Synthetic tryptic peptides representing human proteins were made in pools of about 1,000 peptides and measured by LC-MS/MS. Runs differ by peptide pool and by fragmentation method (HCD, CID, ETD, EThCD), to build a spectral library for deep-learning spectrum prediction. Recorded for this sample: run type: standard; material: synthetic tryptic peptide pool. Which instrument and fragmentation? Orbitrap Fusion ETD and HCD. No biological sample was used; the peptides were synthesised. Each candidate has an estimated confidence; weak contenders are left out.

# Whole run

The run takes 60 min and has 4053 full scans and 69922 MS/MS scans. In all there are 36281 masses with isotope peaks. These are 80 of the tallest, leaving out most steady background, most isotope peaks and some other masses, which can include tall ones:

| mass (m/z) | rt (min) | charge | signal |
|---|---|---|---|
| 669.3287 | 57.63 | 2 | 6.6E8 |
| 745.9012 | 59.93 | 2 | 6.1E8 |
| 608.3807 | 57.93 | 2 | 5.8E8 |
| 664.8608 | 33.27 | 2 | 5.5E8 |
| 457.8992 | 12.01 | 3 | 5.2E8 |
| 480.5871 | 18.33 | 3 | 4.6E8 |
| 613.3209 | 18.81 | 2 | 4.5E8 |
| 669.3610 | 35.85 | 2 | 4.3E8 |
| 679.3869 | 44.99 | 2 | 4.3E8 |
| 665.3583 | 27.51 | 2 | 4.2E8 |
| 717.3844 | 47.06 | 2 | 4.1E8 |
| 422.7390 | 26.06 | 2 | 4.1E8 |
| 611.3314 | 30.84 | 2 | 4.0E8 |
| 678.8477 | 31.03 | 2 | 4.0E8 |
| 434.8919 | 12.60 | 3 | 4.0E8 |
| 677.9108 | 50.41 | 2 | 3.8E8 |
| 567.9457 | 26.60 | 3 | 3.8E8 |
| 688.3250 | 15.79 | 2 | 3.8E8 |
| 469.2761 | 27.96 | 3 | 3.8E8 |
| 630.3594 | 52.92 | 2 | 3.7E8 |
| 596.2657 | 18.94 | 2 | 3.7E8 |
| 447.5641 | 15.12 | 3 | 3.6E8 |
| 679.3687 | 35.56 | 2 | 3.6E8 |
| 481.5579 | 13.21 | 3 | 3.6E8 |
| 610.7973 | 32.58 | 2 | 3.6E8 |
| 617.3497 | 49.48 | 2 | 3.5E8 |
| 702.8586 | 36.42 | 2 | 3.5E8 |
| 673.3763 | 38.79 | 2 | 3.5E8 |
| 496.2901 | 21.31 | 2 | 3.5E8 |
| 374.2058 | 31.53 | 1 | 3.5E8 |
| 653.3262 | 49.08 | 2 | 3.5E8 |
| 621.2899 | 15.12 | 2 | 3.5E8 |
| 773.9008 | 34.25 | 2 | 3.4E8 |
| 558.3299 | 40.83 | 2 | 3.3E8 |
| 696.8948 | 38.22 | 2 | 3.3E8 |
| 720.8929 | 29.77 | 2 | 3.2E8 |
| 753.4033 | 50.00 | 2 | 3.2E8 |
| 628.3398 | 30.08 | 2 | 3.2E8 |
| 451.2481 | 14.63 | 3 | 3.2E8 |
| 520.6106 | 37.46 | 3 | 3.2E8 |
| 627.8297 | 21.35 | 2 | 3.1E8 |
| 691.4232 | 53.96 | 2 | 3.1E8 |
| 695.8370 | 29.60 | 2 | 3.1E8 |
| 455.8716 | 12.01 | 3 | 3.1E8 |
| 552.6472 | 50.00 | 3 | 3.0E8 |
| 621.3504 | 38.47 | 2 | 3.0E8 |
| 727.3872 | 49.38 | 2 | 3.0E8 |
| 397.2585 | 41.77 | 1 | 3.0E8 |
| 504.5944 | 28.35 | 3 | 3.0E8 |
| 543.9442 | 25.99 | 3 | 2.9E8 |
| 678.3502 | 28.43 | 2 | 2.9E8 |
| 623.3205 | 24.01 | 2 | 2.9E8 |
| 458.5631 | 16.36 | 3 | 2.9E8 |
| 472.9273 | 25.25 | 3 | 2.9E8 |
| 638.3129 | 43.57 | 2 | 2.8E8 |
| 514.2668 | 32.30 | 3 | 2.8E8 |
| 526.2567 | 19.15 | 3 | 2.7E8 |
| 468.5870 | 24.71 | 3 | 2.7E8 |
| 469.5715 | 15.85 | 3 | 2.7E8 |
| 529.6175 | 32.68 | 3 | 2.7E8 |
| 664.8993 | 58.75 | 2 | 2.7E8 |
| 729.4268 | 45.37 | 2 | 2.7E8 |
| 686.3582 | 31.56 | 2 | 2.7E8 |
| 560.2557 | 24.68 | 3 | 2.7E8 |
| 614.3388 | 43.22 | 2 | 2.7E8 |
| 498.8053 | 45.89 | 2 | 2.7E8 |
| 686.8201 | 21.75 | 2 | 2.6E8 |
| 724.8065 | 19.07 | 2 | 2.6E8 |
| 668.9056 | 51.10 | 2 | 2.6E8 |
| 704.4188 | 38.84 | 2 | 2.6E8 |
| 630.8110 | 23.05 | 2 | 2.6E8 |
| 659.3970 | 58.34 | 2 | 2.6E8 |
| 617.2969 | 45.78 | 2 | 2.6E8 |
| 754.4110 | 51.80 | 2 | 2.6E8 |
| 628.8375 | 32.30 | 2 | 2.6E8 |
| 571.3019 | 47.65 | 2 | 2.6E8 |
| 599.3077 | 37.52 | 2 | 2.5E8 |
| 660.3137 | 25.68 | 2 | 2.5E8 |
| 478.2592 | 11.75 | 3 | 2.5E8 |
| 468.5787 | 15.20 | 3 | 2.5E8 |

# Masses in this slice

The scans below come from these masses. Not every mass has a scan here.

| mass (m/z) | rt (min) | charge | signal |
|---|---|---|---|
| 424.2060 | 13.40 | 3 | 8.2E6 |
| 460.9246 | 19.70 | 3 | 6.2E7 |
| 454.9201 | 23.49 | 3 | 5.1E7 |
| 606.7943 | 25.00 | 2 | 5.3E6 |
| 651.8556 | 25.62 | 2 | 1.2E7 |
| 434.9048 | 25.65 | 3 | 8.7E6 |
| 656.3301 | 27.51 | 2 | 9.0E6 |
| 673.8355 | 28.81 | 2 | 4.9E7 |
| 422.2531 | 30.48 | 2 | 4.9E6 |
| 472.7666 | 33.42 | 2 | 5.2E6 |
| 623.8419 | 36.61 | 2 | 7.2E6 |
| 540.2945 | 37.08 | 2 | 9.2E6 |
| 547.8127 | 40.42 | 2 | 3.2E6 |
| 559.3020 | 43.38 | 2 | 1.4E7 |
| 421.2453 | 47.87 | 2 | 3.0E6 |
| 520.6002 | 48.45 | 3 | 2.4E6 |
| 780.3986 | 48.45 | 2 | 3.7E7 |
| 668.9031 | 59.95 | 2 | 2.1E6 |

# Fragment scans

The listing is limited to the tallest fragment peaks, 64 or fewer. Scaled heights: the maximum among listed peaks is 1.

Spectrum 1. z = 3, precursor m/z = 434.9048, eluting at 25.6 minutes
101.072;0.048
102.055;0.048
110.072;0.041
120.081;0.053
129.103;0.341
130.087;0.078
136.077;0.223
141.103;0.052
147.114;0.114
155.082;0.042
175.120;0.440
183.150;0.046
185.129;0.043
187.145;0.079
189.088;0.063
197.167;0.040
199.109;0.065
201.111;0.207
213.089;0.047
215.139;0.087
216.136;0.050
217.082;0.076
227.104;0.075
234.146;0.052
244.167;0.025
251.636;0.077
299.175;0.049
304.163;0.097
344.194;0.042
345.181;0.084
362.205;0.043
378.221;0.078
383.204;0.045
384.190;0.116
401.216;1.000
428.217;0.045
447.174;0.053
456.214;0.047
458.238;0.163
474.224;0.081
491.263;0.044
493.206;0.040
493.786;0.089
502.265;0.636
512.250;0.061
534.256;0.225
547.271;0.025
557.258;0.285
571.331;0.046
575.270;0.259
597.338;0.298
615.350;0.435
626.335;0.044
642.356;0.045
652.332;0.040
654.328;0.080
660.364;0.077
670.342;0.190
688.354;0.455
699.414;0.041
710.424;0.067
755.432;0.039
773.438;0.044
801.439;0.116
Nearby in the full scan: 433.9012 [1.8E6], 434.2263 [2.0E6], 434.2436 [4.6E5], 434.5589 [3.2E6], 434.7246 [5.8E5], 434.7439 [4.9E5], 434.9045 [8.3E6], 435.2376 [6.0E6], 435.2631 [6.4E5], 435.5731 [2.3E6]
Peptide call: KSEETLLTPER
Confidence: 99%
Alternatives: -
Interpreted peaks: Imm-E 102.055 | y1 175.120 | int(TL-CO) 187.145 | int(SE-CO) 189.088 | b2-NH3 199.109 | y3^2 201.111 | int(TL) 215.139 | b2 216.136 | int(SE) 217.082 | int(PE) 227.104 | y4^2 251.636 | y5-H2O^2 299.175 | y2 304.163 | b3 345.181 | y3-H2O 383.204 | y3-NH3 384.190 | y3 401.216 | int(SEET) 447.174 | b4-H2O 456.214 | b4 474.224 | y4 502.265 | a5 547.271 | b5-H2O 557.258 | b5 575.270 | y5-H2O 597.338 | y5 615.350 | a6 660.364 | b6-H2O 670.342 | b6 688.354 | y6-H2O 710.424 | a7 773.438 | b7 801.439

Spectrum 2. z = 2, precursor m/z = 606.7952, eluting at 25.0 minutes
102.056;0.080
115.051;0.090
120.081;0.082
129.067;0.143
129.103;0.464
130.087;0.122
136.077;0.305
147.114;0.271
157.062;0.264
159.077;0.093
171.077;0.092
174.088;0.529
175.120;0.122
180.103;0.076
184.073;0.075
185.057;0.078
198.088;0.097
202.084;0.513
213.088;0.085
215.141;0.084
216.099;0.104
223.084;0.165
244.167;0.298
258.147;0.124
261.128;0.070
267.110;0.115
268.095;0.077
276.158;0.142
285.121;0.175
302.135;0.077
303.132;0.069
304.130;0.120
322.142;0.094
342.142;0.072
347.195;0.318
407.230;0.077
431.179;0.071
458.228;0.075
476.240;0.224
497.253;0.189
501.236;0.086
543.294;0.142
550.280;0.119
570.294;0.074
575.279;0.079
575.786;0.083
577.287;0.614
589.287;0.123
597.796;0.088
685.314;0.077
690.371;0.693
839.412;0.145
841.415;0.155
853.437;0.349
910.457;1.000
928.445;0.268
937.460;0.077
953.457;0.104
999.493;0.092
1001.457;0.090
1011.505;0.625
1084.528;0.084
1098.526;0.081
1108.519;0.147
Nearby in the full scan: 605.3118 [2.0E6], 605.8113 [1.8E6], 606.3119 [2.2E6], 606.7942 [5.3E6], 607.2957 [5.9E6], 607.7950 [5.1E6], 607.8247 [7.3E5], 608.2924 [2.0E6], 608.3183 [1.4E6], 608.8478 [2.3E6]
Peptide call: NSTGYLTEAEK
Confidence: 99%
Alternatives: -
Interpreted peaks: Imm-E 102.056 | y1-H2O 129.103 | y1-NH3 130.087 | Imm-Y 136.077 | y1 147.114 | int(TG) 159.077 | a2 174.088 | b2-H2O 184.073 | b2-NH3 185.057 | b2 202.084 | int(LT) 215.141 | y2-H2O 258.147 | y2 276.158 | b3-H2O 285.121 | int(TEA) 302.135 | b3 303.132 | int(TGY-H2O) 304.130 | int(TGY) 322.142 | b4-H2O 342.142 | y3 347.195 | int(TEAE) 431.179 | y4-H2O 458.228 | y4 476.240 | y9-H2O^2 497.253 | y5 577.287 | y6 690.371 | y7 853.437 | y8 910.457 | y9 1011.505

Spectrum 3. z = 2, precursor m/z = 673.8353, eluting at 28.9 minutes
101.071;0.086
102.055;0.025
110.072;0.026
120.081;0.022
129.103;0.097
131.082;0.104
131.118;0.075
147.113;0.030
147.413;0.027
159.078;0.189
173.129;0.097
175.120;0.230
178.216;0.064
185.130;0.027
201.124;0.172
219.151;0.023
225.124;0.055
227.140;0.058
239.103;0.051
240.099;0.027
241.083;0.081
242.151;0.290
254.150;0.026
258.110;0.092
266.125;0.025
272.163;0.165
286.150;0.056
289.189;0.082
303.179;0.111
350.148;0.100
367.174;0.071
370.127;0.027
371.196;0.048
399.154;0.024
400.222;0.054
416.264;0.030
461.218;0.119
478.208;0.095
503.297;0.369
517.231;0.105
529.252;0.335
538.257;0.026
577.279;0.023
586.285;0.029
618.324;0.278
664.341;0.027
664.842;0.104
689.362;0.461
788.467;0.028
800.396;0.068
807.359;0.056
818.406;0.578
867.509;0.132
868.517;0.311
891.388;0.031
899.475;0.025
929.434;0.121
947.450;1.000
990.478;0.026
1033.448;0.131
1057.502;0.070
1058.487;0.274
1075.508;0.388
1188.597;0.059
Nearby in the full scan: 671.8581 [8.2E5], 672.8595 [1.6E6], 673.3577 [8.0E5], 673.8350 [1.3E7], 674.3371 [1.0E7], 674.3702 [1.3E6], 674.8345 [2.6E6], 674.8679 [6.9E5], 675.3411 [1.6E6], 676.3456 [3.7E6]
Peptide call: SALQEEADSIQR
Confidence: 99%
Alternatives: -
Interpreted peaks: Imm-Q 101.071 | Imm-E 102.055 | a2 131.082 | b2 159.078 | int(SI-CO) 173.129 | y1 175.120 | int(AL) 185.130 | int(SI) 201.124 | int(QE-H2O) 240.099 | int(LQ) 242.151 | b3-H2O 254.150 | int(QE) 258.110 | b3 272.163 | y2-NH3 286.150 | y2 303.179 | int(LQE) 371.196 | b4 400.222 | y3 416.264 | y4 503.297 | y9^2 538.257 | y10-NH3^2 586.285 | y5 618.324 | y6 689.362 | y7-H2O 800.396 | y7 818.406 | y8-H2O 929.434 | y8 947.450 | y9-H2O 1057.502 | y9-NH3 1058.487 | y9 1075.508 | y10 1188.597

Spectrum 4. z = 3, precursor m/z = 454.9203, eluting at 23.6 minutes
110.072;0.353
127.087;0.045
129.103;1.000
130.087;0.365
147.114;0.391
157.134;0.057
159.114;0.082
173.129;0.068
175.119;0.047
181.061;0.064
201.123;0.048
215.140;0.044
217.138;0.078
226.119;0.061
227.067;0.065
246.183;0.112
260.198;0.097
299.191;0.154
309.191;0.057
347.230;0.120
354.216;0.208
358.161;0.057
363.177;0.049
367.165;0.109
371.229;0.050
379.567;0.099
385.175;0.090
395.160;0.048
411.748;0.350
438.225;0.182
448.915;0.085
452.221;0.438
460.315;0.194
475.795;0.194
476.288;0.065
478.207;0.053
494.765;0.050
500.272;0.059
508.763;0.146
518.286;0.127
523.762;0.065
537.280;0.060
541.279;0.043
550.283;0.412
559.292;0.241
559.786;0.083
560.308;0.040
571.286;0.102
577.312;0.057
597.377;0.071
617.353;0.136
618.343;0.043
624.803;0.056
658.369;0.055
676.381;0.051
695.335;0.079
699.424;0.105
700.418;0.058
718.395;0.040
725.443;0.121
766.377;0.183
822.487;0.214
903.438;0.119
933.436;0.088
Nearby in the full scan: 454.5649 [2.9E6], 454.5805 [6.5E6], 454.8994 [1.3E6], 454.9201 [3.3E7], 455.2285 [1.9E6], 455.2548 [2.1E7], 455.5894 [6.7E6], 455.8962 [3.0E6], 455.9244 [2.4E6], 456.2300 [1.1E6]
Peptide call: ED(-18.01)SVKPGAHLTVK
Confidence: 55%
Alternatives: EDS(-18.01)VKPGAHLTVK, probability 30%; none of these, probability 15%
Interpreted peaks under the best match: Imm-H 110.072 | y1-H2O 129.103 | y1-NH3 130.087 | y1 147.114 | int(TV-CO) 173.129 | int(TV) 201.123 | int(LT) 215.140 | int(PGA) 226.119 | b2 227.067 | y2 246.183 | y5^2 299.191 | y3 347.230 | y7-H2O^2 354.216 | int(PGAH) 363.177 | y11^3 379.567 | b4-H2O 395.160 | y8^2 411.748 | prec-H2O^3 448.915 | b9^2 452.221 | y4 460.315 | y9^2 475.795 | b10^2 508.763 | b11-H2O^2 550.283 | b11^2 559.292 | b11^2 isotope 559.786 | int(PGAHLT) 577.312 | y5 597.377 | y12^2 617.353 | b7 695.335 | y7 725.443 | b8 766.377 | y8 822.487 | b9 903.438

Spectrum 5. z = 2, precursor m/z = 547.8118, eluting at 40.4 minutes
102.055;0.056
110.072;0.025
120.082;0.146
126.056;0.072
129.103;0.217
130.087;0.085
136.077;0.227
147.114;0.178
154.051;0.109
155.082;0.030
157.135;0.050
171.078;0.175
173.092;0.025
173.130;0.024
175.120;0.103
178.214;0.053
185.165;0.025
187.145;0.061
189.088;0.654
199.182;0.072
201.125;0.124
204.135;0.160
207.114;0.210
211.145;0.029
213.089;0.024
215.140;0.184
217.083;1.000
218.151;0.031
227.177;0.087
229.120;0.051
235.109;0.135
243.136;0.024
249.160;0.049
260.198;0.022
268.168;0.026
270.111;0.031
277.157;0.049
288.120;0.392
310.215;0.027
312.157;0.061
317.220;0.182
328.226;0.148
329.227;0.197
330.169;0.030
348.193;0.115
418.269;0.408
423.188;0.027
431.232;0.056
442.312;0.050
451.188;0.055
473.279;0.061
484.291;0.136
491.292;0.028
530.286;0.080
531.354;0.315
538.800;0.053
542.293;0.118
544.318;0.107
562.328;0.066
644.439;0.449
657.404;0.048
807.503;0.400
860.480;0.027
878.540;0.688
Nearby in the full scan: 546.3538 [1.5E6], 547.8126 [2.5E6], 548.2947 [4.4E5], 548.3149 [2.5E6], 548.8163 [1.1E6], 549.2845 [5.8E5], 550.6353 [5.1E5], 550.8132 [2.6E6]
Peptide call: SEAYLITLGK
Confidence: 50%
Alternatives: SEAYLLTLGK, probability 50%
Interpreted peaks under the best match: Imm-E 102.055 | y1-H2O 129.103 | y1-NH3 130.087 | Imm-Y 136.077 | y1 147.114 | int(IT-CO) 187.145 | a2 189.088 | int(LI-CO) 199.182 | y2 204.135 | int(AY-CO) 207.114 | int(IT) 215.140 | b2 217.083 | int(LI) 227.177 | int(AY) 235.109 | int(YL-CO) 249.160 | b3-H2O 270.111 | int(YL) 277.157 | b3 288.120 | int(LIT-H2O) 310.215 | y3 317.220 | int(LIT) 328.226 | int(AYL) 348.193 | y4 418.269 | a4 423.188 | b4 451.188 | int(YLIT) 491.292 | y5 531.354 | y6 644.439 | y7 807.503 | y8 878.540

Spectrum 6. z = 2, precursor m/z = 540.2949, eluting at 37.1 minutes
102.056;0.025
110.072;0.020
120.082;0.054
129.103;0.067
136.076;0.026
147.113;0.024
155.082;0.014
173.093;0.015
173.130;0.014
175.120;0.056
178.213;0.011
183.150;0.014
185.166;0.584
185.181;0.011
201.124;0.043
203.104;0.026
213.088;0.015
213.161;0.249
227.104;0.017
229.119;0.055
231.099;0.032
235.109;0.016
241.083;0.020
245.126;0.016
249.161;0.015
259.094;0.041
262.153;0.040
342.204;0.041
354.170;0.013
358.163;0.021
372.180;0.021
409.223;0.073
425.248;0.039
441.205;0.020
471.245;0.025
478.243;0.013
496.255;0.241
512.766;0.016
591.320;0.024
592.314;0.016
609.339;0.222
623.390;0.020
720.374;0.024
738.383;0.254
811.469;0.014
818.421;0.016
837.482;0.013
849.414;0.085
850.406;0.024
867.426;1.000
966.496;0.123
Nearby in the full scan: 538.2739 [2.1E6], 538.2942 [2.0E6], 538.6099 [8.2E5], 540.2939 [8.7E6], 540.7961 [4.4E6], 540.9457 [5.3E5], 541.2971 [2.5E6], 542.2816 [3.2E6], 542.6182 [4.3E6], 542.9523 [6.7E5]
Peptide call: LVEELSFSR
Confidence: 99%
Alternatives: -
Interpreted peaks: Imm-E 102.056 | Imm-F 120.082 | int(LS-CO) 173.130 | y1 175.120 | a2 185.166 | int(LS) 201.124 | b2 213.161 | int(VE) 229.119 | int(EE-CO) 231.099 | int(SF) 235.109 | int(EE-H2O) 241.083 | y2-NH3 245.126 | int(EE) 259.094 | y2 262.153 | b3 342.204 | int(EEL-H2O) 354.170 | int(VEE) 358.163 | int(EEL) 372.180 | y3 409.223 | b4 471.245 | y4-H2O 478.243 | y4 496.255 | y5-NH3 592.314 | y5 609.339 | y6-H2O 720.374 | y6 738.383 | y7-H2O 849.414 | y7-NH3 850.406 | y7 867.426 | y8 966.496

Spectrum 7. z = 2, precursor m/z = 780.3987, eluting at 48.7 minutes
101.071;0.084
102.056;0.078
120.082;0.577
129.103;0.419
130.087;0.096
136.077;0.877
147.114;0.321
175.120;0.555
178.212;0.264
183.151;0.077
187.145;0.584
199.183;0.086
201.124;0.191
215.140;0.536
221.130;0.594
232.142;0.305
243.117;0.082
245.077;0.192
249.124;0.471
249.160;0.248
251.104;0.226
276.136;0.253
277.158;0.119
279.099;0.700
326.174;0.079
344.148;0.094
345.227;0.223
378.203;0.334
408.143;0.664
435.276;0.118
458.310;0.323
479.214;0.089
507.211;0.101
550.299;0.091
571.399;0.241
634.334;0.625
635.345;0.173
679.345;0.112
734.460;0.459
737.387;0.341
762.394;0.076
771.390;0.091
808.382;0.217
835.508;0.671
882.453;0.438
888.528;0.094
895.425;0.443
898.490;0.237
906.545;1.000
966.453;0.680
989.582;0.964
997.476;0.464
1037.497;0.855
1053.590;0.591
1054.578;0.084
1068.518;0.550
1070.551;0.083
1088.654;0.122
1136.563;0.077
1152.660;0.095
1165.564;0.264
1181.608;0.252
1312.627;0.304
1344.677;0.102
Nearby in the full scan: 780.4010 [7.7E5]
Peptide call: YDEVM(+15.99)ATYILLGR
Confidence: 99%
Alternatives: -
Interpreted peaks: Imm-E 102.056 | Imm-Y 136.077 | y1 175.120 | y2 232.142 | a2 251.104 | b2 279.099 | int(DEV) 344.148 | y3 345.227 | int(TYI) 378.203 | b3 408.143 | y4 458.310 | a4 479.214 | b4 507.211 | y5 571.399 | y6 734.460 | prec-H2O^2 771.390 | y7 835.508 | y8-H2O 888.528 | y8 906.545 | y9-CH4SO 989.582 | y9 1053.590 | y9 isotope 1054.578 | y10-CH4SO 1088.654 | y10 1152.660
Apparently also in the isolation window: TFFQAASEEDIFR [z=2] - b2 249.124 | y3 435.276 | y4 550.299 | y5 679.345 | y6 808.382 | y7 895.425 | y8 966.453 | y9 1037.497 | y10 1165.564 | y11 1312.627

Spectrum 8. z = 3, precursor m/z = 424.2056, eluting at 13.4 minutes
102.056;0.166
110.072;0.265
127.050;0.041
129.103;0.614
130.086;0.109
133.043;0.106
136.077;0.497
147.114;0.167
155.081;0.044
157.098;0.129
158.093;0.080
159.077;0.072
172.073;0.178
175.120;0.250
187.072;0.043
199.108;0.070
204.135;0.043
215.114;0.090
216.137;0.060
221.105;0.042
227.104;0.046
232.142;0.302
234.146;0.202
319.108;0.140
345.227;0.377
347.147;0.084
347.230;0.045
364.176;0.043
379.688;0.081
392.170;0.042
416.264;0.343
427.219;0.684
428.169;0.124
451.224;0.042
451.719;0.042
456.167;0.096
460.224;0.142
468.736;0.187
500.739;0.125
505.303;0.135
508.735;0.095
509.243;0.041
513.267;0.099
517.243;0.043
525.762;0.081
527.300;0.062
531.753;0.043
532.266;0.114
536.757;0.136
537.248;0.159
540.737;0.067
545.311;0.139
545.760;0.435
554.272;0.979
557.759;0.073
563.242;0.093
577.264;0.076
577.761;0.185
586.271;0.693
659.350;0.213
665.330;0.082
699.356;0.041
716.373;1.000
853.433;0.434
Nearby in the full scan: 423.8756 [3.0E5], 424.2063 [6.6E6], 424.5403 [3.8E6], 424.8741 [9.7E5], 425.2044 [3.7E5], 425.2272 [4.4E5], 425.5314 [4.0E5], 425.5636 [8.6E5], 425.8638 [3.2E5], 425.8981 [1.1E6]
Peptide call: VGNM(+15.99)HGNEALGR
Confidence: 99%
Alternatives: -
Interpreted peaks: Imm-E 102.056 | Imm-H 110.072 | a2 129.103 | b2 157.098 | y1-NH3 158.093 | int(GN) 172.073 | y1 175.120 | y2-NH3 215.114 | y2 232.142 | int(GNM(+15.99)) 319.108 | y3 345.227 | y4 416.264 | y8^2 427.219 | int(GNM(+15.99)H) 456.167 | y9-CH4SO^2 468.736 | y9^2 500.739 | y10-CH4SO^2 525.762 | y5-H2O 527.300 | y5 545.311 | y11-CH4SO^2 554.272 | y10^2 557.759 | y11-H2O^2 577.264 | y11-NH3^2 577.761 | y11^2 586.271 | y6 659.350 | y7 716.373 | y8 853.433

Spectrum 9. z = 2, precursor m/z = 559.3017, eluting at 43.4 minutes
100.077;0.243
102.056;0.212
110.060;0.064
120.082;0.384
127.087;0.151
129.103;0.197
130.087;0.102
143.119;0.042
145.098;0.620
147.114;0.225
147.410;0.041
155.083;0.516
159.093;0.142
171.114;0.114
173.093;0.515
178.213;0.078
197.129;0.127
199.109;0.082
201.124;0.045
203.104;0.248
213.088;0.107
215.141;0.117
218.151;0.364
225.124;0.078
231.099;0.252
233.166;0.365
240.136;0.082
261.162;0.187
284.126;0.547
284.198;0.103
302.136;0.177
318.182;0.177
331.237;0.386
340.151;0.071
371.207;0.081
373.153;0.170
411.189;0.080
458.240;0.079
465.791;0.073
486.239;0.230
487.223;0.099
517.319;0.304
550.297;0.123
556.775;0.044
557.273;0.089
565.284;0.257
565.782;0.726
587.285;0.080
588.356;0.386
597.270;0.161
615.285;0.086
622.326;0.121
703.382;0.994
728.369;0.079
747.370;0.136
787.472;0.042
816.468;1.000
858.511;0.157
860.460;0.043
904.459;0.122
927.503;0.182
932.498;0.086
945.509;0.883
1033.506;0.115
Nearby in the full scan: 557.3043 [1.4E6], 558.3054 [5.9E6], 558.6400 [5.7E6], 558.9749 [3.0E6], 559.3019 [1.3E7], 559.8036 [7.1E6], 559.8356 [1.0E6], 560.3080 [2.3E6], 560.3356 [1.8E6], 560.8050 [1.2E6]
Peptide call: ATELDAWLAK
Confidence: 99%
Alternatives: -
Interpreted peaks: Imm-E 102.056 | y1-H2O 129.103 | y1-NH3 130.087 | a2 145.098 | y1 147.114 | b2-H2O 155.083 | Imm-W 159.093 | b2 173.093 | y2-NH3 201.124 | int(TE-CO) 203.104 | int(TE-H2O) 213.088 | y2 218.151 | int(TE) 231.099 | b3-H2O 284.126 | b3 302.136 | y3 331.237 | int(AWL) 371.207 | int(DAW) 373.153 | int(LDAW) 486.239 | y4 517.319 | prec-H2O^2 550.297 | y5 588.356 | y6 703.382 | y7 816.468 | y8-H2O 927.503 | y8 945.509

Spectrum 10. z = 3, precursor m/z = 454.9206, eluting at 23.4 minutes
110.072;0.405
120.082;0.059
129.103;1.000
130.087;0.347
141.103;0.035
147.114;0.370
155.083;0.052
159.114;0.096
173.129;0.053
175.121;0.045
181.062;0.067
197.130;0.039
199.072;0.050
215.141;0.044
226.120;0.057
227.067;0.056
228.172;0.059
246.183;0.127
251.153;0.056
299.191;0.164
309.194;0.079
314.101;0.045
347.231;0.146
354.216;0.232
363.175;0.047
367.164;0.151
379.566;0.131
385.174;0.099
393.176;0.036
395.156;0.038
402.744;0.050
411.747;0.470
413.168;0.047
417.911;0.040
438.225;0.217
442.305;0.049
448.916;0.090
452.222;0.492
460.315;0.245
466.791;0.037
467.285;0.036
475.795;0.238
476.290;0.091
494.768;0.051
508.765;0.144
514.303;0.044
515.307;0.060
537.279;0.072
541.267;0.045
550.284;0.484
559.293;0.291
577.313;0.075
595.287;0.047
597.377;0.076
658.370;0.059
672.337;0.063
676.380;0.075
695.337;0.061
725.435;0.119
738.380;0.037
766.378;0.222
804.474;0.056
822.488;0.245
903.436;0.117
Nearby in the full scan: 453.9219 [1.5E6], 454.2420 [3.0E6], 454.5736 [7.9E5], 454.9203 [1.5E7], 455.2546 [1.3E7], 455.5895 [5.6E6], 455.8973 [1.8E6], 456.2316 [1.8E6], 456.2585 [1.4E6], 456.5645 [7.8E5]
Peptide call: ED(-18.01)SVKPGAHLTVK
Confidence: 40%
Alternatives: EDS(-18.01)VKPGAHLTVK, probability 25%; E(-18.01)DSVKPGAHLTVK, probability 20%
Interpreted peaks under the best match: Imm-H 110.072 | y1-H2O 129.103 | y1-NH3 130.087 | y1 147.114 | int(PG) 155.083 | int(LT-H2O) 197.130 | a2 199.072 | int(LT) 215.141 | int(PGA) 226.120 | b2 227.067 | y2-H2O 228.172 | y2 246.183 | int(HL) 251.153 | y5^2 299.191 | b3 314.101 | y3 347.231 | y7-H2O^2 354.216 | int(PGAH) 363.175 | y11^3 379.566 | a4 385.174 | b4-H2O 395.156 | y8-H2O^2 402.744 | y8^2 411.747 | b4 413.168 | y4-H2O 442.305 | prec-H2O^3 448.916 | b9^2 452.222 | y4 460.315 | y9-H2O^2 466.791 | y9-NH3^2 467.285 | y9^2 475.795 | y9^2 isotope 476.290 | b10^2 508.765 | b5 541.267 | b11-H2O^2 550.284 | b11^2 559.293 | int(PGAHLT) 577.313 | y5 597.377 | b7 695.337 | y7 725.435 | a8 738.380 | b8 766.378 | y8-H2O 804.474 | y8 822.488 | b9 903.436

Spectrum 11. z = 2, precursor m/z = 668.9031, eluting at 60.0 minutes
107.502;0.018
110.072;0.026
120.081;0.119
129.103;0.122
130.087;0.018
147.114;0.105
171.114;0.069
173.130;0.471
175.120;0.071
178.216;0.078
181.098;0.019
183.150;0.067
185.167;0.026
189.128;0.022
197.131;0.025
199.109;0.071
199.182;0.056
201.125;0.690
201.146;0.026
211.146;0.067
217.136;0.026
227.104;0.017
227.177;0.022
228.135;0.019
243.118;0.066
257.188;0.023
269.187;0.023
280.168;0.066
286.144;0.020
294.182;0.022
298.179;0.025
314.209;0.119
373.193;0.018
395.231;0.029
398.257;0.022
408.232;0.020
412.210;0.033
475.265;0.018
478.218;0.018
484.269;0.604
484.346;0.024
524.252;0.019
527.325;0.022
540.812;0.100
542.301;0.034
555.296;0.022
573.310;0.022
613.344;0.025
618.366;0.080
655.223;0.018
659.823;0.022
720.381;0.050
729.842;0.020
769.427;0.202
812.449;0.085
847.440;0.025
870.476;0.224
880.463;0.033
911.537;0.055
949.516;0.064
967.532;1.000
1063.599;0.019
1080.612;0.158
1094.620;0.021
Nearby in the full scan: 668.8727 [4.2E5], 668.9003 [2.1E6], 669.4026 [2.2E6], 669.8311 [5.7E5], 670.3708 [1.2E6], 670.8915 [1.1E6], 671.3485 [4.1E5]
Peptide call: unidentified

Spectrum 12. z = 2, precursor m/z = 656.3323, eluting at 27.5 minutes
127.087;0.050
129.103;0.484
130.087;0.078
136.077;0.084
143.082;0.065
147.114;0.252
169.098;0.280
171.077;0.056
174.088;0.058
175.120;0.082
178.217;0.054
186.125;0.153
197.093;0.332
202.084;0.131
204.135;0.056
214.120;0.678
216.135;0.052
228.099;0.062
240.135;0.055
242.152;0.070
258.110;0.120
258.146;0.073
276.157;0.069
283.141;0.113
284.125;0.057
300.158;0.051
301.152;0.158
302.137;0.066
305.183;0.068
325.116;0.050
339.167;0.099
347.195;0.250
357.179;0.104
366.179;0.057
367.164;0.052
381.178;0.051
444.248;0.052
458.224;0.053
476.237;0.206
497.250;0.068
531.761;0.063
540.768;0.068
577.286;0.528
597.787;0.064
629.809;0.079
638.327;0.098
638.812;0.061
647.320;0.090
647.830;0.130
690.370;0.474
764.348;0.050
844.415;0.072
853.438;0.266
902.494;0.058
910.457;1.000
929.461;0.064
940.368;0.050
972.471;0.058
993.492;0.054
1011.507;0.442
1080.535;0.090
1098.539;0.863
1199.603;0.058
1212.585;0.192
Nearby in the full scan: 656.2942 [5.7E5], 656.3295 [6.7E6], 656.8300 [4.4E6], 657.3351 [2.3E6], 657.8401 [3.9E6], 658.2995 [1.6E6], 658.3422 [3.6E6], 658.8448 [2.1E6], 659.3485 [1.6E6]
Compared with scan 2, this peptide measures about 99.07 Da heavier. Recurring here: that scan's y2, y3, y4, y5, y6, y7, y8 and y9. Moved by the same mass: scan 2's b2 to 301.152 (b3 here).
Peptide call: VNSTGYLTEAEK
Confidence: 99%
Alternatives: -
Interpreted peaks: y1-H2O 129.103 | y1-NH3 130.087 | Imm-Y 136.077 | y1 147.114 | int(NS-CO) 174.088 | a2 186.125 | b2-NH3 197.093 | int(NS) 202.084 | b2 214.120 | y2-H2O 258.146 | y2 276.157 | b3-H2O 283.141 | b3-NH3 284.125 | b3 301.152 | int(TEA) 302.137 | y3 347.195 | y4-H2O 458.224 | y4 476.237 | y9-H2O^2 497.250 | y10-H2O^2 540.768 | y5 577.286 | y11-H2O^2 597.787 | prec-H2O^2 647.320 | prec-H2O^2 isotope 647.830 | y6 690.370 | y7 853.438 | y8 910.457 | y9-H2O 993.492 | y9 1011.507 | y10-H2O 1080.535 | y10 1098.539 | y11 1212.585

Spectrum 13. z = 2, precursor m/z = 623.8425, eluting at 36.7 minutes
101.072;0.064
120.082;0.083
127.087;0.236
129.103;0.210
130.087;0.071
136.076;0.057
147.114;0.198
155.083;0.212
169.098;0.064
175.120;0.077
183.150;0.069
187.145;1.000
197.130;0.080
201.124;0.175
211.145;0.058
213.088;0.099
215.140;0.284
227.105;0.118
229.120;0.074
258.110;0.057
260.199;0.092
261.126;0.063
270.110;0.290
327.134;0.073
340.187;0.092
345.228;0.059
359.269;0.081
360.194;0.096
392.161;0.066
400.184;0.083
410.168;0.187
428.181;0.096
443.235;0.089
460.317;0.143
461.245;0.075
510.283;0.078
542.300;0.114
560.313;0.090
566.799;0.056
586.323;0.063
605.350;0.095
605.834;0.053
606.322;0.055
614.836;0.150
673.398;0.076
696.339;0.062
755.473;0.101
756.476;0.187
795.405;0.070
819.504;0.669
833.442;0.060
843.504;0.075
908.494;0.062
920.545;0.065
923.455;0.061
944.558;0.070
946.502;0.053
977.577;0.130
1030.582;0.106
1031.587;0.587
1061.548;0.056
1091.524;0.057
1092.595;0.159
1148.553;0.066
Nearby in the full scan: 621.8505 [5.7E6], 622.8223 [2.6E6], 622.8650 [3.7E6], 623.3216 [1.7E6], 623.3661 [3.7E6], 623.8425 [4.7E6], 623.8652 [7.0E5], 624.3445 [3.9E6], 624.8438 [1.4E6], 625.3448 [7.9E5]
Peptide call: GPDGTPYVTVLK
Confidence: 99%
Alternatives: -
Interpreted peaks: a2 127.087 | y1-H2O 129.103 | y1-NH3 130.087 | Imm-Y 136.076 | y1 147.114 | b2 155.083 | y2 260.199 | b3 270.110 | b4 327.134 | y3 359.269 | int(PYV) 360.194 | a5 400.184 | b5-H2O 410.168 | b5 428.181 | y4 460.317 | int(TPYV) 461.245 | int(PYVTV) 560.313 | y11-H2O^2 586.323 | prec-H2O^2 614.836 | int(PYVTVL) 673.398 | y7 819.504 | y8 920.545 | y9 977.577 | y10 1092.595

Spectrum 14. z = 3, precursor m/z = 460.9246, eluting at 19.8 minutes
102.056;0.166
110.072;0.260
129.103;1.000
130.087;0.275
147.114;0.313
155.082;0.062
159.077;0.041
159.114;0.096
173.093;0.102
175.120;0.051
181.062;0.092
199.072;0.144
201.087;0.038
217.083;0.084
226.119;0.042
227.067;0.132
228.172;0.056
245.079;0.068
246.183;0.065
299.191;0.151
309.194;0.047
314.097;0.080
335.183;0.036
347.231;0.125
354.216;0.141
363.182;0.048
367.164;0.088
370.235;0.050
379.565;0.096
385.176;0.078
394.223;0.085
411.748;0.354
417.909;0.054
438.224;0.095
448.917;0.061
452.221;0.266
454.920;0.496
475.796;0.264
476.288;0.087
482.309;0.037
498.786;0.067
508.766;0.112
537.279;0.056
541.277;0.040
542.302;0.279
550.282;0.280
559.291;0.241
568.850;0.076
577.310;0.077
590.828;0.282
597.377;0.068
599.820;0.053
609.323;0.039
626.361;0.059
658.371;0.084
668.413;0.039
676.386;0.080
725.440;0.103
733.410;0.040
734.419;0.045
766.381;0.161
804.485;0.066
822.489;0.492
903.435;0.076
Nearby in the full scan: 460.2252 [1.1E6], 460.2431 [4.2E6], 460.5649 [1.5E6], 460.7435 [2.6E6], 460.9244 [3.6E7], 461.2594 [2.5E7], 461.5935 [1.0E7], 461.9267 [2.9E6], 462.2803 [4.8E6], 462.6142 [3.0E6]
Peptide call: EDSVKPGAHLTVK
Confidence: 99%
Alternatives: -
Interpreted peaks: a1 102.056 | Imm-H 110.072 | y1-H2O 129.103 | y1-NH3 130.087 | y1 147.114 | int(PG) 155.082 | a2 217.083 | int(PGA) 226.119 | b2-H2O 227.067 | y2-H2O 228.172 | b2 245.079 | y2 246.183 | y5^2 299.191 | b3-H2O 314.097 | y3 347.231 | y7-H2O^2 354.216 | int(PGAH) 363.182 | y11^3 379.565 | y8^2 411.748 | y12^3 417.909 | b9-H2O^2 452.221 | prec-H2O^3 454.920 | y9^2 475.796 | b10-H2O^2 508.766 | y11^2 568.850 | int(PGAHLT) 577.310 | y5 597.377 | y12^2 626.361 | y6 668.413 | y7 725.440 | b8-H2O 766.381 | y8-H2O 804.485 | y8 822.489 | b9-H2O 903.435

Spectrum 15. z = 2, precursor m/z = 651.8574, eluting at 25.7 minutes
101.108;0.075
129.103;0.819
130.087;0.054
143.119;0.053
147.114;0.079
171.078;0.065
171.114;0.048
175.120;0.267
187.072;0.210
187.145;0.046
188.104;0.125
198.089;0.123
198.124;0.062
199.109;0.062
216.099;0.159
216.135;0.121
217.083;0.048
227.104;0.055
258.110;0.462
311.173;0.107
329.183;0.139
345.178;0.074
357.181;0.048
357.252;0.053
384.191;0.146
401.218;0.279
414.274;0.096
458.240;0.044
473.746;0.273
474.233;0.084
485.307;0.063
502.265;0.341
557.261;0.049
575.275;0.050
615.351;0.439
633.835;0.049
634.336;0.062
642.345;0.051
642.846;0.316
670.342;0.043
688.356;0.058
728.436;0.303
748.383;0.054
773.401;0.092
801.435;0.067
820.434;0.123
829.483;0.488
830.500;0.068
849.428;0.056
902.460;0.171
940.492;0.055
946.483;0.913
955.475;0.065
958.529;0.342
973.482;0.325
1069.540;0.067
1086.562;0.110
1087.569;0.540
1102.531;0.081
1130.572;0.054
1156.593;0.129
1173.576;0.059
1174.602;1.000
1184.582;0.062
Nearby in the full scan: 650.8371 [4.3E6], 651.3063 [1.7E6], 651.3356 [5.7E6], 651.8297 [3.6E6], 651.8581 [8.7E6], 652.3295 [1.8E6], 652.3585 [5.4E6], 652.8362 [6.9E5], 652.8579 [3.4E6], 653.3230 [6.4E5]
The same neutral mass as scan 1, in a different charge state and at about the same time. Recurring here: scan 1's b3, b5, b6, b7, y1, y3, y4 and y5.
Peptide call: KSEETLLTPER
Confidence: 90%
Alternatives: -
Interpreted peaks: a1 101.108 | y1 175.120 | b2-H2O 198.124 | b2-NH3 199.109 | b2 216.135 | int(SE) 217.083 | int(PE) 227.104 | b3 345.178 | y3-NH3 384.191 | y3 401.218 | y4 502.265 | b5-H2O 557.261 | b5 575.275 | y5 615.351 | prec-H2O^2 642.846 | b6-H2O 670.342 | b6 688.356 | y6 728.436 | b7 801.435 | y7 829.483 | y7 isotope 830.500 | y8 958.529 | y9 1087.569 | y10-H2O 1156.593 | y10 1174.602

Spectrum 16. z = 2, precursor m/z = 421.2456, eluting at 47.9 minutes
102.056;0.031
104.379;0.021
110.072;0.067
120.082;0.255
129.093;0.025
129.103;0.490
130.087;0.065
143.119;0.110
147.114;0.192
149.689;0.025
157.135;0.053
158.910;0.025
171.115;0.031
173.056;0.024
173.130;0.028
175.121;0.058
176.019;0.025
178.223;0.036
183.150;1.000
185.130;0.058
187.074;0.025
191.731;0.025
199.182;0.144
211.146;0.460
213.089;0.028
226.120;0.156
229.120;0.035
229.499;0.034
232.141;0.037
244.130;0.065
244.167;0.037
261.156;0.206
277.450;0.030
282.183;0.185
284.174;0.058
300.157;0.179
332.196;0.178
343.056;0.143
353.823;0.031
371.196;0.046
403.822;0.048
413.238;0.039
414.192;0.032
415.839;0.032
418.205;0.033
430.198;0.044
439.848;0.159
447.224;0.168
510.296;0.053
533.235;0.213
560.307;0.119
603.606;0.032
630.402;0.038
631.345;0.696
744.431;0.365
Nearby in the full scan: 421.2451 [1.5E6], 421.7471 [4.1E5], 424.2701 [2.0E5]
Peptide call: PLALDANK
Confidence: 99%
Alternatives: -
Interpreted peaks: y1-H2O 129.103 | y1-NH3 130.087 | y1 147.114 | int(LA-CO) 157.135 | a2 183.150 | int(LA) 185.130 | int(DA) 187.074 | b2 211.146 | int(LD) 229.120 | y2-NH3 244.130 | y2 261.156 | b3 282.183 | int(ALD) 300.157 | y3 332.196 | int(ALDA) 371.196 | int(LALD) 413.238 | y4-NH3 430.198 | y4 447.224 | b5 510.296 | y5 560.307 | y6 631.345 | y7 744.431

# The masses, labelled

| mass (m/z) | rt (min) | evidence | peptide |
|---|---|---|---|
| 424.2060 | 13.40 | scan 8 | VGNM(+15.99)HGNEALGR |
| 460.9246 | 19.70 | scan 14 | EDSVKPGAHLTVK |
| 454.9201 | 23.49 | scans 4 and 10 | ED(-18.01)SVKPGAHLTVK (site uncertain) |
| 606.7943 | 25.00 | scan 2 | NSTGYLTEAEK |
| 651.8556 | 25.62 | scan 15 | KSEETLLTPER |
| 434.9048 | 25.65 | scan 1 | KSEETLLTPER |
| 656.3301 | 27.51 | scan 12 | VNSTGYLTEAEK |
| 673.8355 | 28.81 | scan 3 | SALQEEADSIQR |
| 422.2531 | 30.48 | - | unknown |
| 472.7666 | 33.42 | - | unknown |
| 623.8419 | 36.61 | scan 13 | GPDGTPYVTVLK |
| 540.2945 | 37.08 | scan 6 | LVEELSFSR |
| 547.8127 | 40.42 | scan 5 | SEAYLITLGK (I or L uncertain) |
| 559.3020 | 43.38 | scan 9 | ATELDAWLAK |
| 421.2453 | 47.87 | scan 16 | PLALDANK |
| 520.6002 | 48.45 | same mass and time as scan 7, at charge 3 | YDEVM(+15.99)ATYILLGR |
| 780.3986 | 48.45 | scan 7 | YDEVM(+15.99)ATYILLGR |
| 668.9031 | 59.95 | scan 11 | unknown |